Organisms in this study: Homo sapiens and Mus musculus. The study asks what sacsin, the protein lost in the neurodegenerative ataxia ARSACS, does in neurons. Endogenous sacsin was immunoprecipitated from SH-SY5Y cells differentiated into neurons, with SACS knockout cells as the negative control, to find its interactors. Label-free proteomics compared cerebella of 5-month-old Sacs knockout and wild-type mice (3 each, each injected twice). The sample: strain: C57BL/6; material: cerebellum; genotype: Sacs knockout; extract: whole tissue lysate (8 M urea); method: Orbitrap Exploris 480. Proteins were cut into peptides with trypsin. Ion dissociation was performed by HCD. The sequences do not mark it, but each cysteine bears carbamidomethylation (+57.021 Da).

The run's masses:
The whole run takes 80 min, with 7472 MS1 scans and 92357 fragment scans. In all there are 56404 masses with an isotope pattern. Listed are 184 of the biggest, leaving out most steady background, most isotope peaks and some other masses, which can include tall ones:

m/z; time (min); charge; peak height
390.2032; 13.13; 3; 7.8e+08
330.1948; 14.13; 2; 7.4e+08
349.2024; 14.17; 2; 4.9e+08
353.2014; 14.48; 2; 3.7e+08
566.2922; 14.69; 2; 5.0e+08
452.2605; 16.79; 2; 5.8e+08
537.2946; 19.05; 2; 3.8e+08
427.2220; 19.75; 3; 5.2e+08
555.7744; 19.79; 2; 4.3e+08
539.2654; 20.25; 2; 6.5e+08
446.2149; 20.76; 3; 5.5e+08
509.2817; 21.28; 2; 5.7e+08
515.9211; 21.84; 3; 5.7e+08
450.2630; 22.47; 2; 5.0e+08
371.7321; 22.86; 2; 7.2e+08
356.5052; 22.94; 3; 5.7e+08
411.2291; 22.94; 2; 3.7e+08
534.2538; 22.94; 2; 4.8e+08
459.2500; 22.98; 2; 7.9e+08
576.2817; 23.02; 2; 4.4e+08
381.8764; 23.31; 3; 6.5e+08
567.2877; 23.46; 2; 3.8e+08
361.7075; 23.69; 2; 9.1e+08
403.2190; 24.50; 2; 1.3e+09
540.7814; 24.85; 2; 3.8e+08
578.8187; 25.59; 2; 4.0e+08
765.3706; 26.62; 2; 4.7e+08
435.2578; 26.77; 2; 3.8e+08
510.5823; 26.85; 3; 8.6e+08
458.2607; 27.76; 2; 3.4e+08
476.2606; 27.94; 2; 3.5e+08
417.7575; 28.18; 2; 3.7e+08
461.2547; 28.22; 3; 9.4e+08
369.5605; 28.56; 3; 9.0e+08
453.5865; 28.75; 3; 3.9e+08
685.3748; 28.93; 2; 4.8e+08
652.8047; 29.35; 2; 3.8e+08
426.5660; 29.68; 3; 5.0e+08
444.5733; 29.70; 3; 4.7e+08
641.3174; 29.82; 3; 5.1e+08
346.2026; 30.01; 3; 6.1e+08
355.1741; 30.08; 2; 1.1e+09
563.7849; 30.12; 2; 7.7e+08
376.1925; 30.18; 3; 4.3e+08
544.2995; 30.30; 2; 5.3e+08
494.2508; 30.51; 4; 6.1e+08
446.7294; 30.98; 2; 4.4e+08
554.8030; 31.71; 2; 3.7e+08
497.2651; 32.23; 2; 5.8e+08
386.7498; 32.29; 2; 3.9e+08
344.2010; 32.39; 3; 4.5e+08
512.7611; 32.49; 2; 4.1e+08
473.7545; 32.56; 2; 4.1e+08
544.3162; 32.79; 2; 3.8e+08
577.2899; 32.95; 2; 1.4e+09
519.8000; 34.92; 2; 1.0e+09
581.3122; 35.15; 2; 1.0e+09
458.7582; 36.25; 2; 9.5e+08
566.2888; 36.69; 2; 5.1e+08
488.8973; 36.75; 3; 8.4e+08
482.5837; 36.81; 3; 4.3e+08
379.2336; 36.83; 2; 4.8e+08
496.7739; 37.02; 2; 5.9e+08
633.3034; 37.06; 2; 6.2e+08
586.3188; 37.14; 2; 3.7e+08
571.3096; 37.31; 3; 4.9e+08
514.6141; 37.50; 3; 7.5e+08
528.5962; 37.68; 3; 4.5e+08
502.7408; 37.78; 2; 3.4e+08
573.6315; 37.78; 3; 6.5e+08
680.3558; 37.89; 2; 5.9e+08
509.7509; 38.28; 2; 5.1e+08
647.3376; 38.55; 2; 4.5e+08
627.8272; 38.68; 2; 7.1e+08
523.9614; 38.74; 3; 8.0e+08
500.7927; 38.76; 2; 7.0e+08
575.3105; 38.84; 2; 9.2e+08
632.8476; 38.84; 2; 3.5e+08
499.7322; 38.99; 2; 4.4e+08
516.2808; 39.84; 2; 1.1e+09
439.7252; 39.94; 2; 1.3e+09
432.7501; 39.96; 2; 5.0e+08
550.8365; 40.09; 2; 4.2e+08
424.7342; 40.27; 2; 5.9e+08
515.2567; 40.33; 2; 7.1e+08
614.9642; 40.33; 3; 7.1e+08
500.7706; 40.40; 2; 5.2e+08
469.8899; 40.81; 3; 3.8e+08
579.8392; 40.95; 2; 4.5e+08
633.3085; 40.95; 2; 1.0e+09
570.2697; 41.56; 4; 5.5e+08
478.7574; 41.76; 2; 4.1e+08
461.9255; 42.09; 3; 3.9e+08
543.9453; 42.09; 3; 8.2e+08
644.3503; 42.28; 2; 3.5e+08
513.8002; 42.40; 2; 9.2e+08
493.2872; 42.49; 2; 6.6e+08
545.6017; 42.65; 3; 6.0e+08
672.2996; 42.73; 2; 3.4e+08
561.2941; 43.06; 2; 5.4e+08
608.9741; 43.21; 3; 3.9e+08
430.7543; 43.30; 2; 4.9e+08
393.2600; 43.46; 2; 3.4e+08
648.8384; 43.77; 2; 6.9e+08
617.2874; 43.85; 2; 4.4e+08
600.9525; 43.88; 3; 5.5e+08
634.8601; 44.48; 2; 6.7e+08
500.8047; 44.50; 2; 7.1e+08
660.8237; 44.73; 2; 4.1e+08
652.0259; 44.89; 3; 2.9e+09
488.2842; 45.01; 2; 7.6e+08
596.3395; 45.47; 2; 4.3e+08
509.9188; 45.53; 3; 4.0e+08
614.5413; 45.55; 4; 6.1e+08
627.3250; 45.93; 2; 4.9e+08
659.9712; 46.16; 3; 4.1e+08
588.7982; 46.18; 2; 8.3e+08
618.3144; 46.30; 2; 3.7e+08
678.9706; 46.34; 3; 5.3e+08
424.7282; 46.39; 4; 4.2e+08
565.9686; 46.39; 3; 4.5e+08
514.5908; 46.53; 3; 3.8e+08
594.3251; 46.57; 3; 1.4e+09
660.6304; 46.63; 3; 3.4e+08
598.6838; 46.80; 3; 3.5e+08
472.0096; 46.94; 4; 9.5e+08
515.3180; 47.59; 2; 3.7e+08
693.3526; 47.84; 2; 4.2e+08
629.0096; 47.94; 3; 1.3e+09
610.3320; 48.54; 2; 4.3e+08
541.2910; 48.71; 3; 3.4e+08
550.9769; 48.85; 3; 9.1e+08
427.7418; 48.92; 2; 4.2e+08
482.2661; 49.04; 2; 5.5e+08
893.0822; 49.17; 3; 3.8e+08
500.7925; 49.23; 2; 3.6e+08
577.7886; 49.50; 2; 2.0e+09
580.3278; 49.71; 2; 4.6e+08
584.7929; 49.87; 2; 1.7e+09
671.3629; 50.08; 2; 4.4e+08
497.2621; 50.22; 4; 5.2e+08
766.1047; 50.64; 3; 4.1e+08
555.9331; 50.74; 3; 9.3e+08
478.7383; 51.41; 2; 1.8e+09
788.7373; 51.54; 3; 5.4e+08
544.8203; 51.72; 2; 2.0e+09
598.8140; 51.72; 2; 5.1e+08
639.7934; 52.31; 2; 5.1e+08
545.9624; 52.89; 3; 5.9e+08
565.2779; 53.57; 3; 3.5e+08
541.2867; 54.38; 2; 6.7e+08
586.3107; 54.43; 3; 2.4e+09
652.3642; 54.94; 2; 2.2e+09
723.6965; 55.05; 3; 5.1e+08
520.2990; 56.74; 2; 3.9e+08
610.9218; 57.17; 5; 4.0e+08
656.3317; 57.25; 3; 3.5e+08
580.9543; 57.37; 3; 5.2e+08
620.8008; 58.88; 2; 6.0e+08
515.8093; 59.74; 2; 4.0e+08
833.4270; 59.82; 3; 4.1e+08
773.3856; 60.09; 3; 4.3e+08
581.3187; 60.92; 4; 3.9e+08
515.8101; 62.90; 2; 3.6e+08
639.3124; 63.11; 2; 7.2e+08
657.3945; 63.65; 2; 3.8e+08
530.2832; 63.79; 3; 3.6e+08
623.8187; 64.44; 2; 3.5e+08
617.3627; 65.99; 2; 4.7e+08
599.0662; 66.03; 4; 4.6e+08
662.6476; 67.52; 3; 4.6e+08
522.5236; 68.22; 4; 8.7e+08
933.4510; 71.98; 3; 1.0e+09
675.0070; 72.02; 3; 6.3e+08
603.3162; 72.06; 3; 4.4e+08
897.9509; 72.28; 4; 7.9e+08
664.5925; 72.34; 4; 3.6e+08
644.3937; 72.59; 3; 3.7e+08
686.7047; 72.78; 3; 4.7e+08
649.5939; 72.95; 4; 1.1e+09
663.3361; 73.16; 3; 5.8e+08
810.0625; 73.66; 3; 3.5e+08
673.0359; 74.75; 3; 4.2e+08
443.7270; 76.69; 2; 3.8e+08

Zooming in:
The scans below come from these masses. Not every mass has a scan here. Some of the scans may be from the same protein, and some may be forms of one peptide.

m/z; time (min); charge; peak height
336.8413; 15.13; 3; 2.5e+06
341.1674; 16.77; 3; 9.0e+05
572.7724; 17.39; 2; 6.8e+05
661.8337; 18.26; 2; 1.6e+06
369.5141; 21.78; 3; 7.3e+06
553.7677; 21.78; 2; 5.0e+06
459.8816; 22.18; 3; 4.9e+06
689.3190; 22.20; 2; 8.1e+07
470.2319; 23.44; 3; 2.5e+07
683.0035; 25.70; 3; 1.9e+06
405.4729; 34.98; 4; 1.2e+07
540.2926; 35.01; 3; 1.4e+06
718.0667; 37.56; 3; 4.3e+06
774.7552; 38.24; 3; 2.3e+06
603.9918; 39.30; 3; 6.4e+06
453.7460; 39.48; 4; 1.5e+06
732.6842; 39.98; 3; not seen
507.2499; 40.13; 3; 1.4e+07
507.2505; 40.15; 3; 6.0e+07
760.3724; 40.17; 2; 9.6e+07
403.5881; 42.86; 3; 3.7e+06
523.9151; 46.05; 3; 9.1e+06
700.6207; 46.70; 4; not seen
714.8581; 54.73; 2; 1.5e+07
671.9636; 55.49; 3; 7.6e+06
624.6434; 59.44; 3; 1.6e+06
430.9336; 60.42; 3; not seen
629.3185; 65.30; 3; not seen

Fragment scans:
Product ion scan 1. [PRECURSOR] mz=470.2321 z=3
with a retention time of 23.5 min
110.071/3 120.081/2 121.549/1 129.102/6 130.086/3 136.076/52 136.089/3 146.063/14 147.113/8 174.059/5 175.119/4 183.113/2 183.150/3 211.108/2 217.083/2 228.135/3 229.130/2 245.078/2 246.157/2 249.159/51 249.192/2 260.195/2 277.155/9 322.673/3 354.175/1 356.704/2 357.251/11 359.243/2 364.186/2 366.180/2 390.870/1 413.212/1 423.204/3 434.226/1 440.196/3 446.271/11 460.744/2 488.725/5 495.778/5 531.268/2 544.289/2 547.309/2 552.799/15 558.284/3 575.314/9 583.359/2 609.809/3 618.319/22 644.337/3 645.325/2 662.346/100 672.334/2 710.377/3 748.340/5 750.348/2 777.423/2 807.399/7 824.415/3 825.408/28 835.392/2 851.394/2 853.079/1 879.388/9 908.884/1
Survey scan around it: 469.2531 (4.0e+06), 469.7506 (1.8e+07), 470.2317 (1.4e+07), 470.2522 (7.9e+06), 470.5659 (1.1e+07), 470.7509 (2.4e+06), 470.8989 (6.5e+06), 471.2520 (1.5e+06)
Peak identities:
* 147.113 = y1 +K
* 260.195 = y2 +L
* 357.251 = y3 +P
* 777.423 = y7
* 495.778 = y9²⁺ +GR
* 552.799 = y10²⁺ +N
* 618.319 = y11²⁺ +M
* 174.059 = b1 +[Acetyl]-M
* 129.102 = y1-H2O
* 130.086 = y1-NH3
* 544.289 = y10-NH3²⁺
* 609.809 = y11-NH3²⁺
* 146.063 = a1
* 110.071 = Imm-H
Hits:
1) [Acetyl]-MMNGRPGHEPLK	99%
Protein: NADH dehydrogenase [ubiquinone] 1 subunit C2 (Ndufc2, Q9CQ54)
Likely co-fragmented peptide: LYSESLAR/2 at m/z 469.75, with y1 175.119, y2 246.157, b2 277.155, y3 359.243, b3 364.186, y4 446.271, y5 575.314, y6 662.346, y7 825.408

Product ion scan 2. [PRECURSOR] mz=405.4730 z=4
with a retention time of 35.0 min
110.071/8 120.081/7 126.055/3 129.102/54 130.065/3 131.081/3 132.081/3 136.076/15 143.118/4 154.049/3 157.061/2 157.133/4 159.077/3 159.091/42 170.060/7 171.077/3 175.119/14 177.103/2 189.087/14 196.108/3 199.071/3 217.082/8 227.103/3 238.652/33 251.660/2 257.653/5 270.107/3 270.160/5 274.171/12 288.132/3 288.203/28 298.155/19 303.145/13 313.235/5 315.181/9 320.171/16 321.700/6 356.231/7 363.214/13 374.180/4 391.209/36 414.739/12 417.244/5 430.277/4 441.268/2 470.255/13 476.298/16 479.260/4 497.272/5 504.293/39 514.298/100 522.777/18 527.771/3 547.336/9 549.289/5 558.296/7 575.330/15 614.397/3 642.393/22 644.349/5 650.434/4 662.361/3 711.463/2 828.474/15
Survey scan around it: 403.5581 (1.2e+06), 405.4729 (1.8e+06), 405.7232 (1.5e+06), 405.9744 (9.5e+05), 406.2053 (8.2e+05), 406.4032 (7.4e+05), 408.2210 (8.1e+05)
Peak identities:
* 175.119 = y1 +R
* 288.203 = y2 +I
* 417.244 = y3 +E
* 514.298 = y4 +P
* 257.653 = y4²⁺
* 642.393 = y5 +K
* 321.700 = y5²⁺
* 828.474 = y6 +W
* 414.739 = y6²⁺
* 479.260 = y7²⁺ +E
* 522.777 = y8²⁺ +S
* 558.296 = y9²⁺ +A
* 320.171 = b2 +YR
* 391.209 = b3 +A
* 196.108 = b3²⁺
* 504.293 = b4 +L
* 575.330 = b5 +A
* 662.361 = b6 +S
* 497.272 = y4-NH3
* 470.255 = y7-H2O²⁺
* 549.289 = y9-H2O²⁺
* 303.145 = b2-NH3
* 374.180 = b3-NH3
* 644.349 = b6-H2O
* 363.214 = a3
* 476.298 = a4
* 547.336 = a5
* 131.081 = internal AS-CO
* 159.077 = internal AS
* 189.087 = internal SE-CO
* 199.071 = internal SE-H2O
* 217.082 = internal SE
* 227.103 = internal PE
* 315.181 = internal WK
* 136.076 = Imm-Y
* 159.091 = Imm-W
Hits:
1) YRALASEWKPEIR	99%
Protein: Neural cell adhesion molecule 1 (Ncam1, P13595)

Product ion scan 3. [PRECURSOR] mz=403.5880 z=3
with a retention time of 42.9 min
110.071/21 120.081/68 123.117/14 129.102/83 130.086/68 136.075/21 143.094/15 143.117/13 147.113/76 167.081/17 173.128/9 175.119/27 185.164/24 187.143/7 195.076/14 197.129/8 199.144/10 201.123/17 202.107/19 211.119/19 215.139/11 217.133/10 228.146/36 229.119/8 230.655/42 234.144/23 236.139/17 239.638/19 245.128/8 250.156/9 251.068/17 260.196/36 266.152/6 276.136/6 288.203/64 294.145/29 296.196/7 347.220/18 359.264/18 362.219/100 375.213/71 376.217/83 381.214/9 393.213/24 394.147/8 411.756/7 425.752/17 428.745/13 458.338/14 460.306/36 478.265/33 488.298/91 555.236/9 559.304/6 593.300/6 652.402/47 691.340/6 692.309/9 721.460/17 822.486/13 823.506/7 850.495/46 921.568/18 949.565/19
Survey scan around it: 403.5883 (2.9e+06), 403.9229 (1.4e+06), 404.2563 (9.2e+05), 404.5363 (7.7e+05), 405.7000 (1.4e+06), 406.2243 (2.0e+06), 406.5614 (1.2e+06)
Peak identities:
* 147.113 = y1 +K
* 260.196 = y2 +I
* 359.264 = y3 +V
* 458.338 = y4 +V
* 721.460 = y7 +PS[Dehydrated]P
* 228.146 = b2 +AR
* 375.213 = b3 +F
* 488.298 = b4 +L
* 376.217 = b7²⁺ +PS[Dehydrated]P
* 850.495 = b8 +V
* 425.752 = b8²⁺
* 949.565 = b9 +V
* 129.102 = y1-H2O
* 130.086 = y1-NH3
* 211.119 = b2-NH3
* 236.139 = b4-NH3²⁺
* 347.220 = a3
* 460.306 = a4
* 921.568 = a9
* 167.081 = internal PS[Dehydrated]
* 197.129 = internal PV
* 199.144 = internal VV
* 266.152 = internal S[Dehydrated]PV
* 296.196 = internal PVV
* 120.081 = Imm-F
Hits:
1) ARFLPS[Dehydrated]PVVIK	85%
2) anything else	15%
Protein: Cullin-3 (Cul3, Q9JLV5)

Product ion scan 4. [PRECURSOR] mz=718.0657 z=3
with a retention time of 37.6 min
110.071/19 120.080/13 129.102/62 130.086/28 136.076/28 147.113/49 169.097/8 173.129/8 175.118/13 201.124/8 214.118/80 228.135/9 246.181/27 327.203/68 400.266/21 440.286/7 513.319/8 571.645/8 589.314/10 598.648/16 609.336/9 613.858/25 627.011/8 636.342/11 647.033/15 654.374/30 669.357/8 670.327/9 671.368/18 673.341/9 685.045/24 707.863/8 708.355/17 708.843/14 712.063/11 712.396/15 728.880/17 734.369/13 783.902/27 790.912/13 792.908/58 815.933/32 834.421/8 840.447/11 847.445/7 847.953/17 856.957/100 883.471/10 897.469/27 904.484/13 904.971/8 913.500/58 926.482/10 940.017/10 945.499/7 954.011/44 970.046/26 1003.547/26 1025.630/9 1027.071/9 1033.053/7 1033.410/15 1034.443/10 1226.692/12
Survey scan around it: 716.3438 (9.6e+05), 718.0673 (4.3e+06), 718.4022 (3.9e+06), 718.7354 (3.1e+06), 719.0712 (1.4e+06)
Peak identities:
* 147.113 = y1 +K
* 246.181 = y2 +V
* 1025.630 = y8
* 513.319 = y8²⁺
* 1226.692 = y11 +GGS
* 613.858 = y11²⁺
* 671.368 = y12²⁺ +D
* 728.880 = y13²⁺ +D
* 792.908 = y14²⁺ +Q
* 856.957 = y15²⁺ +K
* 913.500 = y16²⁺ +I
* 609.336 = y16³⁺
* 970.046 = y17²⁺ +L
* 647.033 = y17³⁺
* 1027.071 = y18²⁺ +N
* 685.045 = y18³⁺
* 214.118 = b2 +VN
* 327.203 = b3 +L
* 440.286 = b4 +I
* 669.357 = b13²⁺
* 815.933 = b15²⁺ +RH
* 897.469 = b16²⁺ +Y
* 954.011 = b17²⁺ +L
* 1003.547 = b18²⁺ +V
* 129.102 = y1-H2O
* 130.086 = y1-NH3
* 783.902 = y14-H2O²⁺
* 847.953 = y15-H2O²⁺
* 904.484 = y16-H2O²⁺
* 945.499 = b17-NH3²⁺
* 712.063 = parent-H2O³⁺
* 712.396 = parent-NH3³⁺
* 228.135 = internal NL
* 110.071 = Imm-H
* 136.076 = Imm-Y
Hits:
1) VNLIKQDDGGSPIRHYLVK	99%
Protein: Neural cell adhesion molecule 1 (Ncam1, P13595)

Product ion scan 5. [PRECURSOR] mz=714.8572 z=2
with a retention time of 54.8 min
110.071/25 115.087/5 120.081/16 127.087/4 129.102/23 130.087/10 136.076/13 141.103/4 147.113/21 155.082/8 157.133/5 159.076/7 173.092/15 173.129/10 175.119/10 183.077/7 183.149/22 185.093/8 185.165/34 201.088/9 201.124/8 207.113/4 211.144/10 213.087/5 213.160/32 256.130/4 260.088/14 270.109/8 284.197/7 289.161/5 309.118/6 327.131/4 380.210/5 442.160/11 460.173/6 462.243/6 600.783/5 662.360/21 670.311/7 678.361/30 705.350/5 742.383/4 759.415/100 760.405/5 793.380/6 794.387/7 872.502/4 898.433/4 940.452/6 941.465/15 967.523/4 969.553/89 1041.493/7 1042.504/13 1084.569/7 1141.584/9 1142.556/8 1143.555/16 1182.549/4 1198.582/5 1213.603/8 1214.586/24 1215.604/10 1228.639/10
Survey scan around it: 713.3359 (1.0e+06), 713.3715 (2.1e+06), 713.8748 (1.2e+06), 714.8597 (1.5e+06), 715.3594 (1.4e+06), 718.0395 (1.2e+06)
Peak identities:
* 175.119 = y1 +R
* 462.243 = y3 +TW
* 662.360 = y5 +SI
* 759.415 = y6 +P
* 380.210 = y6²⁺
* 872.502 = y7 +I
* 969.553 = y8 +P
* 1084.569 = y9 +D
* 1141.584 = y10 +G
* 1228.639 = y11 +S
* 201.088 = b2 +EA
* 460.173 = b5 +SGD
* 670.311 = b7 +PI
* 742.383 = y6-NH3
* 183.077 = b2-H2O
* 270.109 = b3-H2O
* 327.131 = b4-H2O
* 442.160 = b5-H2O
* 173.092 = a2
* 159.076 = internal AS
* 173.129 = internal SI-CO
* 183.149 = internal PI-CO
* 185.093 = internal PS
* 201.124 = internal SI
* 211.144 = internal PI
* 213.087 = internal DP
* 260.088 = internal SGD
Hits:
1) EASGDPIPSITWR	99%
Protein: Neural cell adhesion molecule 1 (Ncam1, P13595)

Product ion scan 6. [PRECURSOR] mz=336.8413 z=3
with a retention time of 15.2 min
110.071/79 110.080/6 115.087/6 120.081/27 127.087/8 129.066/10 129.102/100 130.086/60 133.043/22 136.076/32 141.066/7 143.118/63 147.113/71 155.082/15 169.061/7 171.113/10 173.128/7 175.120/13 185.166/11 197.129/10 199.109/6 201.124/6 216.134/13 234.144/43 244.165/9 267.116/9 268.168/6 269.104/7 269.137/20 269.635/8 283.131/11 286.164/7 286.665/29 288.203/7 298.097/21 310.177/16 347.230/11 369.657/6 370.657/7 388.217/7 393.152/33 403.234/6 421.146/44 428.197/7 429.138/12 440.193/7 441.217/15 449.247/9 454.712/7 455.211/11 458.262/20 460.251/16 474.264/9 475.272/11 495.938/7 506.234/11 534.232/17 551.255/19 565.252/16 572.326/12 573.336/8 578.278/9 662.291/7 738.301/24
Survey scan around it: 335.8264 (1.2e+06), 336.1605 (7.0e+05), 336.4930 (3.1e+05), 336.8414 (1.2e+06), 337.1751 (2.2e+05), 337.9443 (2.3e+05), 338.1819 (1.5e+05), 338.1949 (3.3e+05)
Peak identities: no assignments
Hits: not identified

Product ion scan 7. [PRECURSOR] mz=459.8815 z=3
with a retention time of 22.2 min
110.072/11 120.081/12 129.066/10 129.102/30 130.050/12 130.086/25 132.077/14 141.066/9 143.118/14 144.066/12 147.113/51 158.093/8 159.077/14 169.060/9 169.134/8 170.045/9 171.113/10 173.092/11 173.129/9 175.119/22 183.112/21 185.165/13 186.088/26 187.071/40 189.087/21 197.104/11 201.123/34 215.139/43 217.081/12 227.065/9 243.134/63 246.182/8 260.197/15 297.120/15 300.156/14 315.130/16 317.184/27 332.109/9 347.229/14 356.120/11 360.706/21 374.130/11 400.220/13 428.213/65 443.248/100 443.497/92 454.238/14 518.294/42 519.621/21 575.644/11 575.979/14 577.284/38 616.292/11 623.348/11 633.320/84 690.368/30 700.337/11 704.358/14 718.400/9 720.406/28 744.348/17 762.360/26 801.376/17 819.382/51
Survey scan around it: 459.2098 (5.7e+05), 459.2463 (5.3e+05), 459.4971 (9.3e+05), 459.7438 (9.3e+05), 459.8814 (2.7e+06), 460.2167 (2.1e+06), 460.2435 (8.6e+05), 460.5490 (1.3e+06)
Peak identities:
* 147.113 = y1 +K
* 260.197 = y2 +I
* 347.229 = y3 +S
* 518.294 = y5 +GN
* 633.320 = y6 +D
* 762.360 = y7 +E
* 819.382 = y8 +G
* 243.134 = b2 +LE
* 300.156 = b3 +G
* 428.213 = b4 +Q
* 129.102 = y1-H2O
* 130.086 = y1-NH3
* 616.292 = y6-NH3
* 744.348 = y7-H2O
* 801.376 = y8-H2O
* 215.139 = a2
* 400.220 = a4
* 297.120 = internal EGQ-H2O
* 315.130 = internal EGQ
* 374.130 = internal DGNS
Hits:
1) LEGQMGEDGNSIK	99%
Protein: Neural cell adhesion molecule 1 (Ncam1, P13595)

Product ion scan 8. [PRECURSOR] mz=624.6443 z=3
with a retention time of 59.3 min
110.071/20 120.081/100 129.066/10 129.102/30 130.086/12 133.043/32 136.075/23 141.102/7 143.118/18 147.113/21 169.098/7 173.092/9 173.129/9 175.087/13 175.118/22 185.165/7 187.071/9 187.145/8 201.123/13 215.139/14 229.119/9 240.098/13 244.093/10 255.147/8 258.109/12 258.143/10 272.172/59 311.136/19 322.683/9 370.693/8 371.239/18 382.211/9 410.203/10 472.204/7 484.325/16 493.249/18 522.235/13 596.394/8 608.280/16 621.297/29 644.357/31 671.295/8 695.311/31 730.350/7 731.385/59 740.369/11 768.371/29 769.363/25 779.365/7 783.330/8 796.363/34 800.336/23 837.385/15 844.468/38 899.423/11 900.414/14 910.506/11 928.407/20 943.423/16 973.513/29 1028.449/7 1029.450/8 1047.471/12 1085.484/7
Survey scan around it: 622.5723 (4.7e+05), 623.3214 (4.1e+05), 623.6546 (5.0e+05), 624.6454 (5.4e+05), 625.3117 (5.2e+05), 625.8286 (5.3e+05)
Peak identities:
* 175.118 = y1 +R
* 272.172 = y2 +P
* 371.239 = y3 +V
* 484.325 = y4 +L
* 644.357 = y5 +C
* 322.683 = y5²⁺
* 731.385 = y6 +S
* 844.468 = y7 +L
* 973.513 = y8 +E
* 258.109 = b2 +EQ
* 671.295 = b7
* 800.336 = b8 +E
* 899.423 = b9 +V
* 1028.449 = b10 +E
* 255.147 = y2-NH3
* 240.098 = b2-H2O
* 311.136 = b3-H2O
* 410.203 = b4-H2O
* 783.330 = b8-NH3
* 244.093 = internal EGG
* 133.043 = Imm-C(cam)
* 1029.450 = b10 isotope
Hits:
1) EQAVEGGEVELSCLVPR	99%
Protein: Cell adhesion molecule 4 (Cadm4, Q8R464)

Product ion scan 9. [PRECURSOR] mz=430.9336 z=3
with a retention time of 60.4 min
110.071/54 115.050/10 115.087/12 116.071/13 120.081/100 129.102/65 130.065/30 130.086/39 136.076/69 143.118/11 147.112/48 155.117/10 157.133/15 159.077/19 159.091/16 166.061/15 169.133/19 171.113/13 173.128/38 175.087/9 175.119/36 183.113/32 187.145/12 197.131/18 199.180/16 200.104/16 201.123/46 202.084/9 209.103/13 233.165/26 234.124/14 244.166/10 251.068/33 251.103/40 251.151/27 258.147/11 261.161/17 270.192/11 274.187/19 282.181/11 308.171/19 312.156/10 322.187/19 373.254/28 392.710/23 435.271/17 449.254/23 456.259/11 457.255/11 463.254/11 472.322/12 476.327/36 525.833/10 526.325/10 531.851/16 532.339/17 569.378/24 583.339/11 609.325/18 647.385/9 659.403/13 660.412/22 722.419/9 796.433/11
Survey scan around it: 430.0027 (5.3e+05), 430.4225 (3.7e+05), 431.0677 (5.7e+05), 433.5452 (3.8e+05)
Peak identities:
* 175.119 = y1 +R
* 274.187 = y2 +V
* 373.254 = y3 +V
* 472.322 = y4 +V
* 569.378 = y5 +P
* 476.327 = y8²⁺ +IRI
* 531.851 = y9²⁺ +E[Dehydrated]
* 609.325 = b5
* 722.419 = b6 +I
* 201.123 = a2
* 312.156 = a3
Hits:
1) DLE[Dehydrated]IRIPVVVR	80%
2) D[Dehydrated]LEIRIPVVVR	10%
The fragments leave the site open.
Protein: Succinate--CoA ligase [ADP-forming] subunit beta, mitochondrial (Sucla2, Q9Z2I9)

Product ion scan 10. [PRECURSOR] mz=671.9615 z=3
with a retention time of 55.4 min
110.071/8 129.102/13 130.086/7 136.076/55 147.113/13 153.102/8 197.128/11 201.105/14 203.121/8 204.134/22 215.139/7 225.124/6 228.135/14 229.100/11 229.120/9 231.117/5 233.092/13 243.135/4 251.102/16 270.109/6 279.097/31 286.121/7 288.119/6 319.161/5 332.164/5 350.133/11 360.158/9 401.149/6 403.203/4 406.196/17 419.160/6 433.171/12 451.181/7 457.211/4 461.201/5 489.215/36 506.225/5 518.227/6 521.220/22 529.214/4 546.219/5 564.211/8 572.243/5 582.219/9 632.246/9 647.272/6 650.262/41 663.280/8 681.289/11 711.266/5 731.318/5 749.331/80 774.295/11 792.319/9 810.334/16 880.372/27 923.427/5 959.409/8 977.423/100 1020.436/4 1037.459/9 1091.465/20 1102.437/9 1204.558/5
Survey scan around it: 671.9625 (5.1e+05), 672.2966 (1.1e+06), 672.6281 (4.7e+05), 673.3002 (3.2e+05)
Peak identities:
* 147.113 = y1 +K
* 204.134 = y2 +G
* 319.161 = y3 +D
* 406.196 = y4 +S
* 521.220 = y5 +D
* 650.262 = y6 +E
* 749.331 = y7 +V
* 880.372 = y8 +M
* 977.423 = y9 +P
* 489.215 = y9²⁺
* 1091.465 = y10 +N
* 1204.558 = y11 +I
* 279.097 = b2 +YD
* 350.133 = b3 +A
* 451.181 = b4 +T
* 582.219 = b5 +M
* 681.289 = b6 +V
* 810.334 = b7 +E
* 1037.459 = b9 +IN
* 129.102 = y1-H2O
* 130.086 = y1-NH3
* 632.246 = y6-H2O
* 731.318 = y7-H2O
* 959.409 = y9-H2O
* 433.171 = b4-H2O
* 564.211 = b5-H2O
* 663.280 = b6-H2O
* 792.319 = b7-H2O
* 1020.436 = b9-NH3
* 251.102 = a2
* 201.105 = internal PM-CO
* 203.121 = internal MV-CO
* 215.139 = internal EI-CO
* 225.124 = internal EI-H2O
* 228.135 = internal IN
* 229.100 = internal PM
* 229.120 = internal VE
* 231.117 = internal MV
* 243.135 = internal EI
* 270.109 = internal DAT-H2O
* 288.119 = internal DAT
* 332.164 = internal TMV
* 360.158 = internal MVE
* 403.203 = internal ATMV
* 419.160 = internal DATM
* 457.211 = internal PMVE
* 136.076 = Imm-Y
Hits:
1) YDATMVEINPMVEDSDGK	99%
Protein: Succinate--CoA ligase [ADP-forming] subunit beta, mitochondrial (Sucla2, Q9Z2I9)

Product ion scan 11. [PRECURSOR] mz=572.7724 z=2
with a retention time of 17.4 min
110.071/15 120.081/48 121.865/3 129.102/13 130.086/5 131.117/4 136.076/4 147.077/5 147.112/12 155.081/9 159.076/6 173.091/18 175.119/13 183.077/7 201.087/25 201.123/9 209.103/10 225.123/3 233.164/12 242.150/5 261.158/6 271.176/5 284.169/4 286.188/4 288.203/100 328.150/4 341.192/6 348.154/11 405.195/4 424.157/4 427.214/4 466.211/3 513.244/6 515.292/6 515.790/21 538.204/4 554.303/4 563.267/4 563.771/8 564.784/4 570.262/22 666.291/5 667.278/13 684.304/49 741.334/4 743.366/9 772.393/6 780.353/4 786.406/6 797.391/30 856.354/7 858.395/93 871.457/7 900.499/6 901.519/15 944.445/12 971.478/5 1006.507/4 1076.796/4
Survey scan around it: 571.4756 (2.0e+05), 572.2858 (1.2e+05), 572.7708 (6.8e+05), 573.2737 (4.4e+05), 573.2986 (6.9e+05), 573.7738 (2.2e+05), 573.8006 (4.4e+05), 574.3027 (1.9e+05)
Peak identities:
* 147.112 = y1 +K
* 284.169 = y2 +H
* 341.192 = y3 +G
* 513.244 = y5 +GD
* 570.262 = y6 +G
* 684.304 = y7 +N
* 797.391 = y8 +L
* 944.445 = y9 +F
* 201.087 = b2 +EA
* 348.154 = b3 +F
* 129.102 = y1-H2O
* 130.086 = y1-NH3
* 666.291 = y7-H2O
* 667.278 = y7-NH3
* 780.353 = y8-NH3
* 183.077 = b2-H2O
* 173.091 = a2
* 563.771 = parent-H2O²⁺
* 233.164 = internal FL-CO
* 261.158 = internal FL
* 110.071 = Imm-H
* 120.081 = Imm-F
Hits:
1) EAFLNGGDGHK	99%
Protein: Cell adhesion molecule 4 (Cadm4, Q8R464)

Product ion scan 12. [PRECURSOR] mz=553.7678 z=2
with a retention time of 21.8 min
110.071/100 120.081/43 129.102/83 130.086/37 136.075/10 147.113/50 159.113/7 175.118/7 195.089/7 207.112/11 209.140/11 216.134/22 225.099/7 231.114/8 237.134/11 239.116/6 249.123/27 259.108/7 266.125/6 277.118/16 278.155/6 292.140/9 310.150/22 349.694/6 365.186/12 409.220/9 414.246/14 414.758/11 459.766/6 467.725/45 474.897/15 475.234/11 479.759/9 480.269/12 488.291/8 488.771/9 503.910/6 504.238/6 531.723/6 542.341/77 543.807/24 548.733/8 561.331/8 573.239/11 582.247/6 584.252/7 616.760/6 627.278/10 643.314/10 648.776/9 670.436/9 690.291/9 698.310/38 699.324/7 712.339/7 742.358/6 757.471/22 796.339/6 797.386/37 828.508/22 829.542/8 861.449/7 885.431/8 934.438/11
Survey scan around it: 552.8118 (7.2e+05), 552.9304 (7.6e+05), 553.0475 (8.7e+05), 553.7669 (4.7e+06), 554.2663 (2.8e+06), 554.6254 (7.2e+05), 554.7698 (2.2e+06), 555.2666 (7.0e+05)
Peak identities:
* 147.113 = y1 +K
* 278.155 = y2 +M
* 365.186 = y3 +S
* 627.278 = y5 +FD
* 698.310 = y6 +A
* 797.386 = y7 +V
* 934.438 = y8 +H
* 467.725 = y8²⁺
* 310.150 = b3 +ATH
* 409.220 = b4 +V
* 742.358 = b7 +AFD
* 129.102 = y1-H2O
* 130.086 = y1-NH3
* 292.140 = b3-H2O
* 209.140 = internal HV-CO
* 237.134 = internal HV
* 239.116 = internal TH
* 110.071 = Imm-H
* 120.081 = Imm-F
Hits:
1) ATHVAFDSMK	99%
Protein: 1-acyl-sn-glycerol-3-phosphate acyltransferase epsilon (Agpat5, Q9D1E8)

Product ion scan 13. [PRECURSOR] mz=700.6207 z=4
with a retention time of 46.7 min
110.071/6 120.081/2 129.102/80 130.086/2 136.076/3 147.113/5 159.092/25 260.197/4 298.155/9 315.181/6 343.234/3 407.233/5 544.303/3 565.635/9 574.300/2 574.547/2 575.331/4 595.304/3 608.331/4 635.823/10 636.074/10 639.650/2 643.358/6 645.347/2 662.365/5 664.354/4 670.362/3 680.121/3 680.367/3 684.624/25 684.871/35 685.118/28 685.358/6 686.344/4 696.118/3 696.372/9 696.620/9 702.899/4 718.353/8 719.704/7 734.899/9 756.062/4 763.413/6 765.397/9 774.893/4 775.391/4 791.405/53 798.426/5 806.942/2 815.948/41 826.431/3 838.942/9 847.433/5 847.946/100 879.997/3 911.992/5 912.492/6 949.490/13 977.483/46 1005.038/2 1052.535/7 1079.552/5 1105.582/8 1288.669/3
Against scan 2, the neutral mass is about 1180.59 Da heavier. Shared peaks include that scan's b5 and b6. Moved by the same mass, divided by the ion's charge: scan 2's y4²⁺ to 847.946 (y15²⁺ here), y5²⁺ to 911.992 (y16²⁺ here), y6²⁺ to 1005.038 (y17²⁺ here).
Peak identities:
* 147.113 = y1 +K
* 260.197 = y2 +L
* 407.233 = y3 +M[Oxidation]
* 643.358 = y5 +HV
* 734.899 = y13²⁺
* 847.946 = y15²⁺ +PE
* 565.635 = y15³⁺
* 911.992 = y16²⁺ +K
* 608.331 = y16³⁺
* 1005.038 = y17²⁺ +W
* 670.362 = y17³⁺
* 575.331 = b5
* 662.365 = b6 +S
* 791.405 = b7 +E
* 977.483 = b8 +W
* 1105.582 = b9 +K
* 719.704 = b19³⁺
* 765.397 = b20³⁺ +H
* 798.426 = b21³⁺ +V
* 847.433 = b22³⁺ +M[Oxidation]
* 129.102 = y1-H2O
* 130.086 = y1-NH3
* 343.234 = y3-CH4SO
* 702.899 = y13-CH4SO²⁺
* 815.948 = y15-CH4SO²⁺
* 838.942 = y15-H2O²⁺
* 879.997 = y16-CH4SO²⁺
* 763.413 = a7
* 949.490 = a8
* 684.624 = parent-CH4SO⁴⁺
* 696.118 = parent-H2O⁴⁺
* 696.372 = parent-NH3⁴⁺
* 315.181 = internal WK
* 110.071 = Imm-H
* 136.076 = Imm-Y
* 159.092 = Imm-W
* 684.871 = parent-CH4SO⁴⁺ isotope
* 685.118 = parent-CH4SO⁴⁺ 2nd isotope
* 696.620 = parent-NH3⁴⁺ isotope
* 912.492 = y16²⁺ isotope
Hits:
1) YRALASEWKPEIRLPSGSDHVM[Oxidation]LK	90%
Protein: Neural cell adhesion molecule 1 (Ncam1, P13595)

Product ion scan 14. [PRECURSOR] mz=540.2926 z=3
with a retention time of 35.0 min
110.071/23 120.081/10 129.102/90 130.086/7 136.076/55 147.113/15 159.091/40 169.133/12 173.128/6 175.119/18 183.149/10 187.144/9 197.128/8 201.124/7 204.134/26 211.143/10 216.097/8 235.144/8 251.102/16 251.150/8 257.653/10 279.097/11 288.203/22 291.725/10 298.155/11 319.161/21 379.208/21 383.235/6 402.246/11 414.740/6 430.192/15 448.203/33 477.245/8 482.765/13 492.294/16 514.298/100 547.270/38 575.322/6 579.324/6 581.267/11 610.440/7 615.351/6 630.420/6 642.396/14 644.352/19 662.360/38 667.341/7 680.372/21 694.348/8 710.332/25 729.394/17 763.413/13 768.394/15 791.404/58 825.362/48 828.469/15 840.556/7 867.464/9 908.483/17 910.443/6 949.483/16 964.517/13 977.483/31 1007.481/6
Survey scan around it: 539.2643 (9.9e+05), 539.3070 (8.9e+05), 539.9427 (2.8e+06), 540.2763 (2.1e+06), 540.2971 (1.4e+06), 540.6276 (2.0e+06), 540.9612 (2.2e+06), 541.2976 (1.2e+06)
Same neutral mass as scan 2, in a different charge state and at about the same time. Recurring here: scan 2's b6, y1, y2, y4, y4²⁺, y5, y6 and y6²⁺.
Peak identities:
* 175.119 = y1 +R
* 288.203 = y2 +I
* 514.298 = y4 +PE
* 257.653 = y4²⁺
* 642.396 = y5 +K
* 828.469 = y6 +W
* 414.740 = y6²⁺
* 662.360 = b6
* 791.404 = b7 +E
* 977.483 = b8 +W
* 644.352 = b6-H2O
* 763.413 = a7
* 949.483 = a8
* 136.076 = Imm-Y
* 159.091 = Imm-W
Hits:
1) YRALASEWKPEIR	99%
Protein: Neural cell adhesion molecule 1 (Ncam1, P13595)
Likely co-fragmented peptide: IQHLSTIDYVEDGK/3 at m/z 539.94, with y1 147.113, y2 204.134, y3 319.161, b3 379.208, y4 448.203, b4 492.294, y5 547.270, b5 579.324, b6 680.372, y6 710.332, y7 825.362, b8 908.483

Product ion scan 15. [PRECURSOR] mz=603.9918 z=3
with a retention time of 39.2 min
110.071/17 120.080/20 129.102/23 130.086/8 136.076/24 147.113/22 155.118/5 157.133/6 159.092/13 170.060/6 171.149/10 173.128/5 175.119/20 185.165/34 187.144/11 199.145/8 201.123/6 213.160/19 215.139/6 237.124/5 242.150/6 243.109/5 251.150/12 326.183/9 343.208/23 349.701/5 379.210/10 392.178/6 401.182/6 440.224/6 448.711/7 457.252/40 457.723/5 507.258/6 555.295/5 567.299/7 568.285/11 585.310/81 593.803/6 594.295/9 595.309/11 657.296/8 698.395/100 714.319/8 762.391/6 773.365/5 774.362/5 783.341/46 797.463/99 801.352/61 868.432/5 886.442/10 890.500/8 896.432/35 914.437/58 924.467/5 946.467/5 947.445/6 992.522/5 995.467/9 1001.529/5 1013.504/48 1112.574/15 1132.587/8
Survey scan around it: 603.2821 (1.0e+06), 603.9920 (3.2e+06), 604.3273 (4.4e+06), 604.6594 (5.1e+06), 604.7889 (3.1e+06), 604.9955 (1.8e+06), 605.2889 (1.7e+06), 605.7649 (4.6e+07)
Peak identities:
* 175.119 = y1 +R
* 343.208 = y3 +PA
* 457.252 = y4 +N
* 585.310 = y5 +Q
* 698.395 = y6 +I
* 349.701 = y6²⁺
* 797.463 = y7 +V
* 251.150 = b2 +LH
* 379.210 = b3 +Q
* 657.296 = b5 +YD
* 714.319 = b6 +G
* 801.352 = b7 +S
* 401.182 = b7²⁺
* 914.437 = b8 +I
* 457.723 = b8²⁺
* 1013.504 = b9 +V
* 507.258 = b9²⁺
* 1112.574 = b10 +V
* 326.183 = y3-NH3
* 440.224 = y4-NH3
* 568.285 = y5-NH3
* 783.341 = b7-H2O
* 392.178 = b7-H2O²⁺
* 896.432 = b8-H2O
* 448.711 = b8-H2O²⁺
* 886.442 = a8
* 171.149 = internal VV-CO
* 173.128 = internal SI-CO
* 185.165 = internal IV-CO
* 199.145 = internal VV
* 201.123 = internal SI
* 213.160 = internal IV
* 242.150 = internal IQ
* 243.109 = internal QN
* 110.071 = Imm-H
* 136.076 = Imm-Y
Hits:
1) LHQYDGSIVVIQNPAR	99%
Protein: Cell adhesion molecule 4 (Cadm4, Q8R464)

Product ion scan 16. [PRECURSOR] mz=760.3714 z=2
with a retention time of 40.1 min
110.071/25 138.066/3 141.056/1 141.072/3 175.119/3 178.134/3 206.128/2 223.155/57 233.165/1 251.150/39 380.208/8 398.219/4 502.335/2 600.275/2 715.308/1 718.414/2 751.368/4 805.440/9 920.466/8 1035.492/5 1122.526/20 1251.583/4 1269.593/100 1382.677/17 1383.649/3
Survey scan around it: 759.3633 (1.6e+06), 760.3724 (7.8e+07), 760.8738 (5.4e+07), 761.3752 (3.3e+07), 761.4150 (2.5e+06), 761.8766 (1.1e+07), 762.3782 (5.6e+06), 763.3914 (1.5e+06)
Peak identities:
* 175.119 = y1 +R
* 502.335 = y4 +LTI
* 718.414 = y6 +SE
* 805.440 = y7 +S
* 920.466 = y8 +D
* 1035.492 = y9 +D
* 1122.526 = y10 +S
* 1269.593 = y11 +F
* 1382.677 = y12 +I
* 251.150 = b2 +HI
* 398.219 = b3 +F
* 600.275 = b5 +SD
* 715.308 = b6 +D
* 1251.583 = y11-H2O
* 380.208 = b3-H2O
* 223.155 = a2
* 751.368 = parent-H2O²⁺
* 110.071 = Imm-H
Hits:
1) HIFSDDSSELTIR	99%
Protein: Neural cell adhesion molecule 1 (Ncam1, P13595)

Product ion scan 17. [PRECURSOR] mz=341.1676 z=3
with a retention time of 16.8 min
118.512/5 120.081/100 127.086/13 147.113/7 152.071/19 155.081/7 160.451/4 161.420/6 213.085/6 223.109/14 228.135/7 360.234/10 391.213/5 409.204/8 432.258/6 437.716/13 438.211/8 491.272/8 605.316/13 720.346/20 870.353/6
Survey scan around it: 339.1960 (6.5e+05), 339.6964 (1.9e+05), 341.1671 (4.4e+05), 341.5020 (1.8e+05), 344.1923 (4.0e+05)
Peak identities:
* 147.113 = y1 +K
* 360.234 = y3 +GR
* 491.272 = y4 +M
* 605.316 = y5 +N
* 720.346 = y6 +D
* 409.204 = y7²⁺ +P
* 437.716 = y8²⁺ +G
* 127.086 = internal GP-CO
* 155.081 = internal GP
* 213.085 = internal PD
* 120.081 = Imm-F
Hits:
1) FGPDNMGRK	99%
Protein: A-kinase anchor protein 8 (Akap8, Q9DBR0)

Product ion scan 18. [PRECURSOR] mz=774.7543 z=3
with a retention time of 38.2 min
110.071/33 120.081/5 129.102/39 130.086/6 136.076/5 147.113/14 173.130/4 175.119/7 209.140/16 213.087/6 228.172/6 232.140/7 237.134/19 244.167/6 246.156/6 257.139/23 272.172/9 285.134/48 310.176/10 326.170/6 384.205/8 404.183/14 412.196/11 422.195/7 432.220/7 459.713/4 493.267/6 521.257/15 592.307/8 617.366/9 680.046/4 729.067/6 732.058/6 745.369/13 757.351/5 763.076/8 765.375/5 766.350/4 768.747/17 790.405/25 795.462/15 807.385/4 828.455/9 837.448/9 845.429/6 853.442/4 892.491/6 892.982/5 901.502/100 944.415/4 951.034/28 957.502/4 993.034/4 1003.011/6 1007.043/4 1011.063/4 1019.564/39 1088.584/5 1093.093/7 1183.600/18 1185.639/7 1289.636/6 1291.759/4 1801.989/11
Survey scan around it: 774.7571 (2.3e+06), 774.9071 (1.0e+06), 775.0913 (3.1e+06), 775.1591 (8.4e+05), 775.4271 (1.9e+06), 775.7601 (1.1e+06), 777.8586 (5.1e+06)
Peak identities:
* 147.113 = y1 +K
* 310.176 = y2 +Y
* 617.366 = y5 +PPI
* 1291.759 = y10
* 795.462 = y13²⁺ +QGI
* 1801.989 = y15 +PD
* 901.502 = y15²⁺
* 951.034 = y16²⁺ +V
* 1019.564 = y17²⁺ +H
* 680.046 = y17³⁺
* 1093.093 = y18²⁺ +F
* 729.067 = y18³⁺
* 285.134 = b2 +HF
* 422.195 = b3 +H
* 521.257 = b4 +V
* 459.713 = b8²⁺
* 853.442 = b14²⁺
* 1007.043 = b17²⁺ +PPI
* 1088.584 = b18²⁺ +Y
* 129.102 = y1-H2O
* 130.086 = y1-NH3
* 892.491 = y15-H2O²⁺
* 1011.063 = y17-NH3²⁺
* 404.183 = b3-H2O
* 892.982 = b15-H2O²⁺
* 257.139 = a2
* 493.267 = a4
* 768.747 = parent-H2O³⁺
* 209.140 = internal HV-CO
* 213.087 = internal PD
* 237.134 = internal HV
* 384.205 = internal FHV
* 110.071 = Imm-H
* 120.081 = Imm-F
* 136.076 = Imm-Y
Hits:
1) HFHVPDQGINIYRKPPIYK	99%
Protein: Actin-binding LIM protein 1 (Ablim1, Q8K4G5)

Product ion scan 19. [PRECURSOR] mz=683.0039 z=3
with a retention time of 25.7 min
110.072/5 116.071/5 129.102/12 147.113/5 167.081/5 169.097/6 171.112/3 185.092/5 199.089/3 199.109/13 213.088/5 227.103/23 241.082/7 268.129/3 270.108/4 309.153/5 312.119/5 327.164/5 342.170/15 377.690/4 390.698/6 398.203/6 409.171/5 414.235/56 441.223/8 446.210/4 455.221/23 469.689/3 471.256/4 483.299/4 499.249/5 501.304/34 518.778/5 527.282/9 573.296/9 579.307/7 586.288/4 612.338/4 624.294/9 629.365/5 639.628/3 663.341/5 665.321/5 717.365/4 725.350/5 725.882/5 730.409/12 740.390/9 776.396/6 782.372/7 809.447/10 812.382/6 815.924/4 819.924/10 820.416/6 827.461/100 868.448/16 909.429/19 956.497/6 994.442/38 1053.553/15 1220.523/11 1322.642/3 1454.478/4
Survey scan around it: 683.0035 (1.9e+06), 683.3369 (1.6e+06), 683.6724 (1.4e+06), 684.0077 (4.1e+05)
Peak identities:
* 147.113 = y1 +K
* 501.304 = y5
* 629.365 = y6 +Q
* 730.409 = y7 +T
* 827.461 = y8 +P
* 414.235 = y8²⁺
* 956.497 = y9 +E
* 1053.553 = y10 +P
* 527.282 = y10²⁺
* 1322.642 = y13 +GPD
* 725.882 = y14²⁺ +K
* 776.396 = y15²⁺ +T
* 819.924 = y16²⁺ +S
* 868.448 = y17²⁺ +P
* 241.082 = b2 +[Gln->pyro-Glu]-QE
* 312.119 = b3 +A
* 409.171 = b4 +P
* 725.350 = b7 +STK
* 782.372 = b8 +G
* 994.442 = b10 +PD
* 1220.523 = b12 +PE
* 129.102 = y1-H2O
* 483.299 = y5-H2O
* 612.338 = y6-NH3
* 809.447 = y8-H2O
* 518.778 = y10-NH3²⁺
* 717.365 = y14-NH3²⁺
* 213.088 = a2
* 167.081 = internal PS-H2O
* 169.097 = internal AP
* 171.112 = internal PT-CO
* 185.092 = internal PS
* 199.109 = internal PT
* 227.103 = internal PE
* 270.108 = internal GPD
* 327.164 = internal PTQ
* 398.203 = internal KGPD
* 471.256 = internal PSTKG
Hits:
1) [Gln->pyro-Glu]-QEAPSTKGPDPEPTQPGTVK	99%
Protein: Neural cell adhesion molecule 1 (Ncam1, P13595)

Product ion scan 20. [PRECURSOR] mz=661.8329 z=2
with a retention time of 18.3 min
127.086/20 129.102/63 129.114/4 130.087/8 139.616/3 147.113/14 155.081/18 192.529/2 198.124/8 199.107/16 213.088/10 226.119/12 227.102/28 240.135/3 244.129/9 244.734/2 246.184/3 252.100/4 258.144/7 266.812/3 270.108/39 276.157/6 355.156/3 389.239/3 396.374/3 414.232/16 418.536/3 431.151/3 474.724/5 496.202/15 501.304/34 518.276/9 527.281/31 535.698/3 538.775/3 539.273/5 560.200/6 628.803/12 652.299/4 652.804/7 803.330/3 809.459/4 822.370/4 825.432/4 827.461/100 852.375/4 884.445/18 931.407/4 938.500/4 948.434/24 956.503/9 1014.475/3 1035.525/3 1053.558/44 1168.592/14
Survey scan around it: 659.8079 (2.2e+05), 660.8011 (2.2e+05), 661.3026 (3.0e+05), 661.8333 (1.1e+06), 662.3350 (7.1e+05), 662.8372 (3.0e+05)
Relative to scan 19, this peptide measures about 724.34 Da lighter. Recurring here: scan 19's y1, y5, y8, y8²⁺, y9, y10 and y10²⁺. Shifted by that mass: that scan's b10 to 270.108 (b3 here).
Peak identities:
* 147.113 = y1 +K
* 246.184 = y2 +V
* 501.304 = y5 +PGT
* 827.461 = y8 +PTQ
* 414.232 = y8²⁺
* 956.503 = y9 +E
* 1053.558 = y10 +P
* 527.281 = y10²⁺
* 1168.592 = y11 +D
* 155.081 = b2 +GP
* 270.108 = b3 +D
* 496.202 = b5 +PE
* 822.370 = b8 +PTQ
* 129.102 = y1-H2O
* 130.087 = y1-NH3
* 809.459 = y8-H2O
* 938.500 = y9-H2O
* 518.276 = y10-H2O²⁺
* 252.100 = b3-H2O
* 127.086 = a2
* 198.124 = internal QP-CO
* 199.107 = internal PT
* 213.088 = internal PD
* 226.119 = internal QP
* 227.102 = internal PE
* 240.135 = internal GTV-H2O
* 258.144 = internal GTV
Hits:
1) GPDPEPTQPGTVK	99%
Protein: Neural cell adhesion molecule 1 (Ncam1, P13595)

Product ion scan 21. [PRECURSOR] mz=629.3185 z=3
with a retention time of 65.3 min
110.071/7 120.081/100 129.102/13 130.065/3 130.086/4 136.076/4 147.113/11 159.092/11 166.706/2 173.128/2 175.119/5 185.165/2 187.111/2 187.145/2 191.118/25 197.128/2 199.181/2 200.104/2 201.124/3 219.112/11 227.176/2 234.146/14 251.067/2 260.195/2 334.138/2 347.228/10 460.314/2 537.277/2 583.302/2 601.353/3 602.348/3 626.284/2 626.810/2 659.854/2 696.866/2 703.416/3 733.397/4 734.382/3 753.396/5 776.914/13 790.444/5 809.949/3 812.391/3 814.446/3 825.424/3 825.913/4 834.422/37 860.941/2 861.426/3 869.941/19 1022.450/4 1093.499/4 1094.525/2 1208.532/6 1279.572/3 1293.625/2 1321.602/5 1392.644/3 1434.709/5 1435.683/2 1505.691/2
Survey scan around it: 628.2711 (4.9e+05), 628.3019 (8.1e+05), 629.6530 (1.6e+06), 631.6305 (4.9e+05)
Peak identities:
* 147.113 = y1 +K
* 234.146 = y2 +S
* 347.228 = y3 +L
* 460.314 = y4 +I
* 703.416 = y6 +GW
* 790.444 = y7 +S
* 602.348 = y11²⁺
* 659.854 = y12²⁺ +D
* 733.397 = y13²⁺ +F
* 776.914 = y14²⁺ +S
* 834.422 = y15²⁺ +D
* 869.941 = y16²⁺ +A
* 219.112 = b2 +FA
* 334.138 = b3 +D
* 129.102 = y1-H2O
* 130.086 = y1-NH3
* 825.424 = y15-H2O²⁺
* 825.913 = y15-NH3²⁺
* 860.941 = y16-H2O²⁺
* 861.426 = b16-H2O²⁺
* 191.118 = a2
* 173.128 = internal SL-CO
* 199.181 = internal IL-CO
* 201.124 = internal SL
* 227.176 = internal IL
* 120.081 = Imm-F
* 159.092 = Imm-W
Hits:
1) FADSFDRGSLSGWILSK	99%
Protein: Calnexin (Canx, P35564)

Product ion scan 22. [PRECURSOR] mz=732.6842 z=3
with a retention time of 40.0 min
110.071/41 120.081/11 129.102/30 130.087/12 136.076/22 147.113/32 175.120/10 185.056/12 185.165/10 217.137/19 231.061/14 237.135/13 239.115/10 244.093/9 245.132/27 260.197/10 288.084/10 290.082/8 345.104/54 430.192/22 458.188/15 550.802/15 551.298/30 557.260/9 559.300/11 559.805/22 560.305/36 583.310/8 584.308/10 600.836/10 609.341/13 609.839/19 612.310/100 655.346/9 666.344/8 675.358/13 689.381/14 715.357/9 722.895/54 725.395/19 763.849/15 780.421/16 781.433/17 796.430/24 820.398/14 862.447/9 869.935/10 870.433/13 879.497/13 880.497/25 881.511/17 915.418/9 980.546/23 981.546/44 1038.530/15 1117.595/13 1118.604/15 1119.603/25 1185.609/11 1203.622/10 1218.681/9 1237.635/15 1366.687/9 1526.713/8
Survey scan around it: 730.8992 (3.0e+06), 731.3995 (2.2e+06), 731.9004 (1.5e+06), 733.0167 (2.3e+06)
Peak identities:
* 147.113 = y1 +K
* 612.310 = y6
* 725.395 = y7 +L
* 796.430 = y8 +A
* 1038.530 = y10 +NQ
* 1237.635 = y12 +AQ
* 1366.687 = y13 +E
* 1526.713 = y14 +C
* 763.849 = y14²⁺
* 820.398 = y15²⁺ +I
* 869.935 = y16²⁺ +V
* 231.061 = b2 +DD
* 288.084 = b3 +G
* 345.104 = b4 +G
* 458.188 = b5 +I
* 557.260 = b6 +V
* 129.102 = y1-H2O
* 130.087 = y1-NH3
* 430.192 = a5
* 110.071 = Imm-H
* 870.433 = y16²⁺ isotope
Hits:
1) DDGGIVICEAQNQALPSGHSK	99%
Protein: Cell adhesion molecule 4 (Cadm4, Q8R464)

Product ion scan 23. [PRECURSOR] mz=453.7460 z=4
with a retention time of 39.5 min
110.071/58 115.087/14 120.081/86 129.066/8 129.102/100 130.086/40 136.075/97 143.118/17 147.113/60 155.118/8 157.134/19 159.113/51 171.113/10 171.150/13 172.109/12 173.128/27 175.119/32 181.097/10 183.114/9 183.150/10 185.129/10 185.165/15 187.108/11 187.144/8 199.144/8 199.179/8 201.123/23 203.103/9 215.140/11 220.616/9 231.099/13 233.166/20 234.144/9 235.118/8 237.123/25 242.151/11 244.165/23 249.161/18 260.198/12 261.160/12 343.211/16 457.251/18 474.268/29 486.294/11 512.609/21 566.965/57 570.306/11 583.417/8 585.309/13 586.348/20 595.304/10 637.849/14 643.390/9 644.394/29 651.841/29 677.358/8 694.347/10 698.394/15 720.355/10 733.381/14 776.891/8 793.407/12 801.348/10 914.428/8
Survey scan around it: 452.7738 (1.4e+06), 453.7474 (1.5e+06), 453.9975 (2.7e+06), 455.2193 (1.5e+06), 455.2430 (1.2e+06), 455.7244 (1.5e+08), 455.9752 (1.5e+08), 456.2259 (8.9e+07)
Peak identities:
* 175.119 = y1 +R
* 343.211 = y3 +PA
* 172.109 = y3²⁺
* 457.251 = y4 +N
* 585.309 = y5 +Q
* 698.394 = y6 +I
* 801.348 = b7
* 914.428 = b8 +I
* 677.358 = b12²⁺
* 220.616 = y4-NH3²⁺
* 110.071 = Imm-H
* 136.075 = Imm-Y
Hits:
1) LHQYDGSIVVIQNPAR selected as M+2	85%
2) anything else	15%
Protein: Cell adhesion molecule 4 (Cadm4, Q8R464)

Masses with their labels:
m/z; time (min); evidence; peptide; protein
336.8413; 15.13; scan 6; no label; -
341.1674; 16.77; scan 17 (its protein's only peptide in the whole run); FGPDNMGRK; Akap8 (rests on one peptide)
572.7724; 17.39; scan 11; EAFLNGGDGHK; Cadm4
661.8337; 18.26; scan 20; GPDPEPTQPGTVK; Ncam1
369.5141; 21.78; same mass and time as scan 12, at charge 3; ATHVAFDSMK; Agpat5
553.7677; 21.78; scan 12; ATHVAFDSMK; Agpat5
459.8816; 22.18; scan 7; LEGQMGEDGNSIK; Ncam1
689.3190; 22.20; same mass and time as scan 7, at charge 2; LEGQMGEDGNSIK; Ncam1
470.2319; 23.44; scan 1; [Acetyl]-MMNGRPGHEPLK; Ndufc2
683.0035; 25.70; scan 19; [Gln->pyro-Glu]-QEAPSTKGPDPEPTQPGTVK; Ncam1
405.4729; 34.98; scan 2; YRALASEWKPEIR; Ncam1
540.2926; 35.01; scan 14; YRALASEWKPEIR; Ncam1
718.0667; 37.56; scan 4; VNLIKQDDGGSPIRHYLVK; Ncam1
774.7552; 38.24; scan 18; HFHVPDQGINIYRKPPIYK; Ablim1
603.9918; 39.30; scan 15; LHQYDGSIVVIQNPAR; Cadm4
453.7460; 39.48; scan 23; LHQYDGSIVVIQNPAR selected as M+2; Cadm4
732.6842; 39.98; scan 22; DDGGIVICEAQNQALPSGHSK; Cadm4
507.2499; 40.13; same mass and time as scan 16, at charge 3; HIFSDDSSELTIR; Ncam1
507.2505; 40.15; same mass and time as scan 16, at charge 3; HIFSDDSSELTIR; Ncam1
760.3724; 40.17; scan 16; HIFSDDSSELTIR; Ncam1
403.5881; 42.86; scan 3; ARFLPS[Dehydrated]PVVIK; Cul3
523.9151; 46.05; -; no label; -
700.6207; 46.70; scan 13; YRALASEWKPEIRLPSGSDHVM[Oxidation]LK; Ncam1
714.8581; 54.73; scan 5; EASGDPIPSITWR; Ncam1
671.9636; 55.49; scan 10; YDATMVEINPMVEDSDGK; Sucla2
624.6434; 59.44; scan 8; EQAVEGGEVELSCLVPR; Cadm4
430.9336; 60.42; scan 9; DLE[Dehydrated]IRIPVVVR (site uncertain); Sucla2
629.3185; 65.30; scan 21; FADSFDRGSLSGWILSK; Canx

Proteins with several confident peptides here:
- Scans 2, 4, 5, 7, 13, 14, 16, 19 and 20: 8 peptides of Neural cell adhesion molecule 1 (Ncam1, P13595). These scans cover residues 264-276, 331-343, 607-662 and 975-994 of its 1115 residues.
- Scans 8, 11, 15, 22 and 23: 4 peptides of Cell adhesion molecule 4 (Cadm4, Q8R464). These scans cover residues 46-61, 133-149, 192-212 and 371-381 of its 388 residues.
- Scans 9 and 10: 2 peptides of Succinate--CoA ligase [ADP-forming] subunit beta, mitochondrial (Sucla2, Q9Z2I9). These scans cover residues 250-267 and 397-407 of its 463 residues.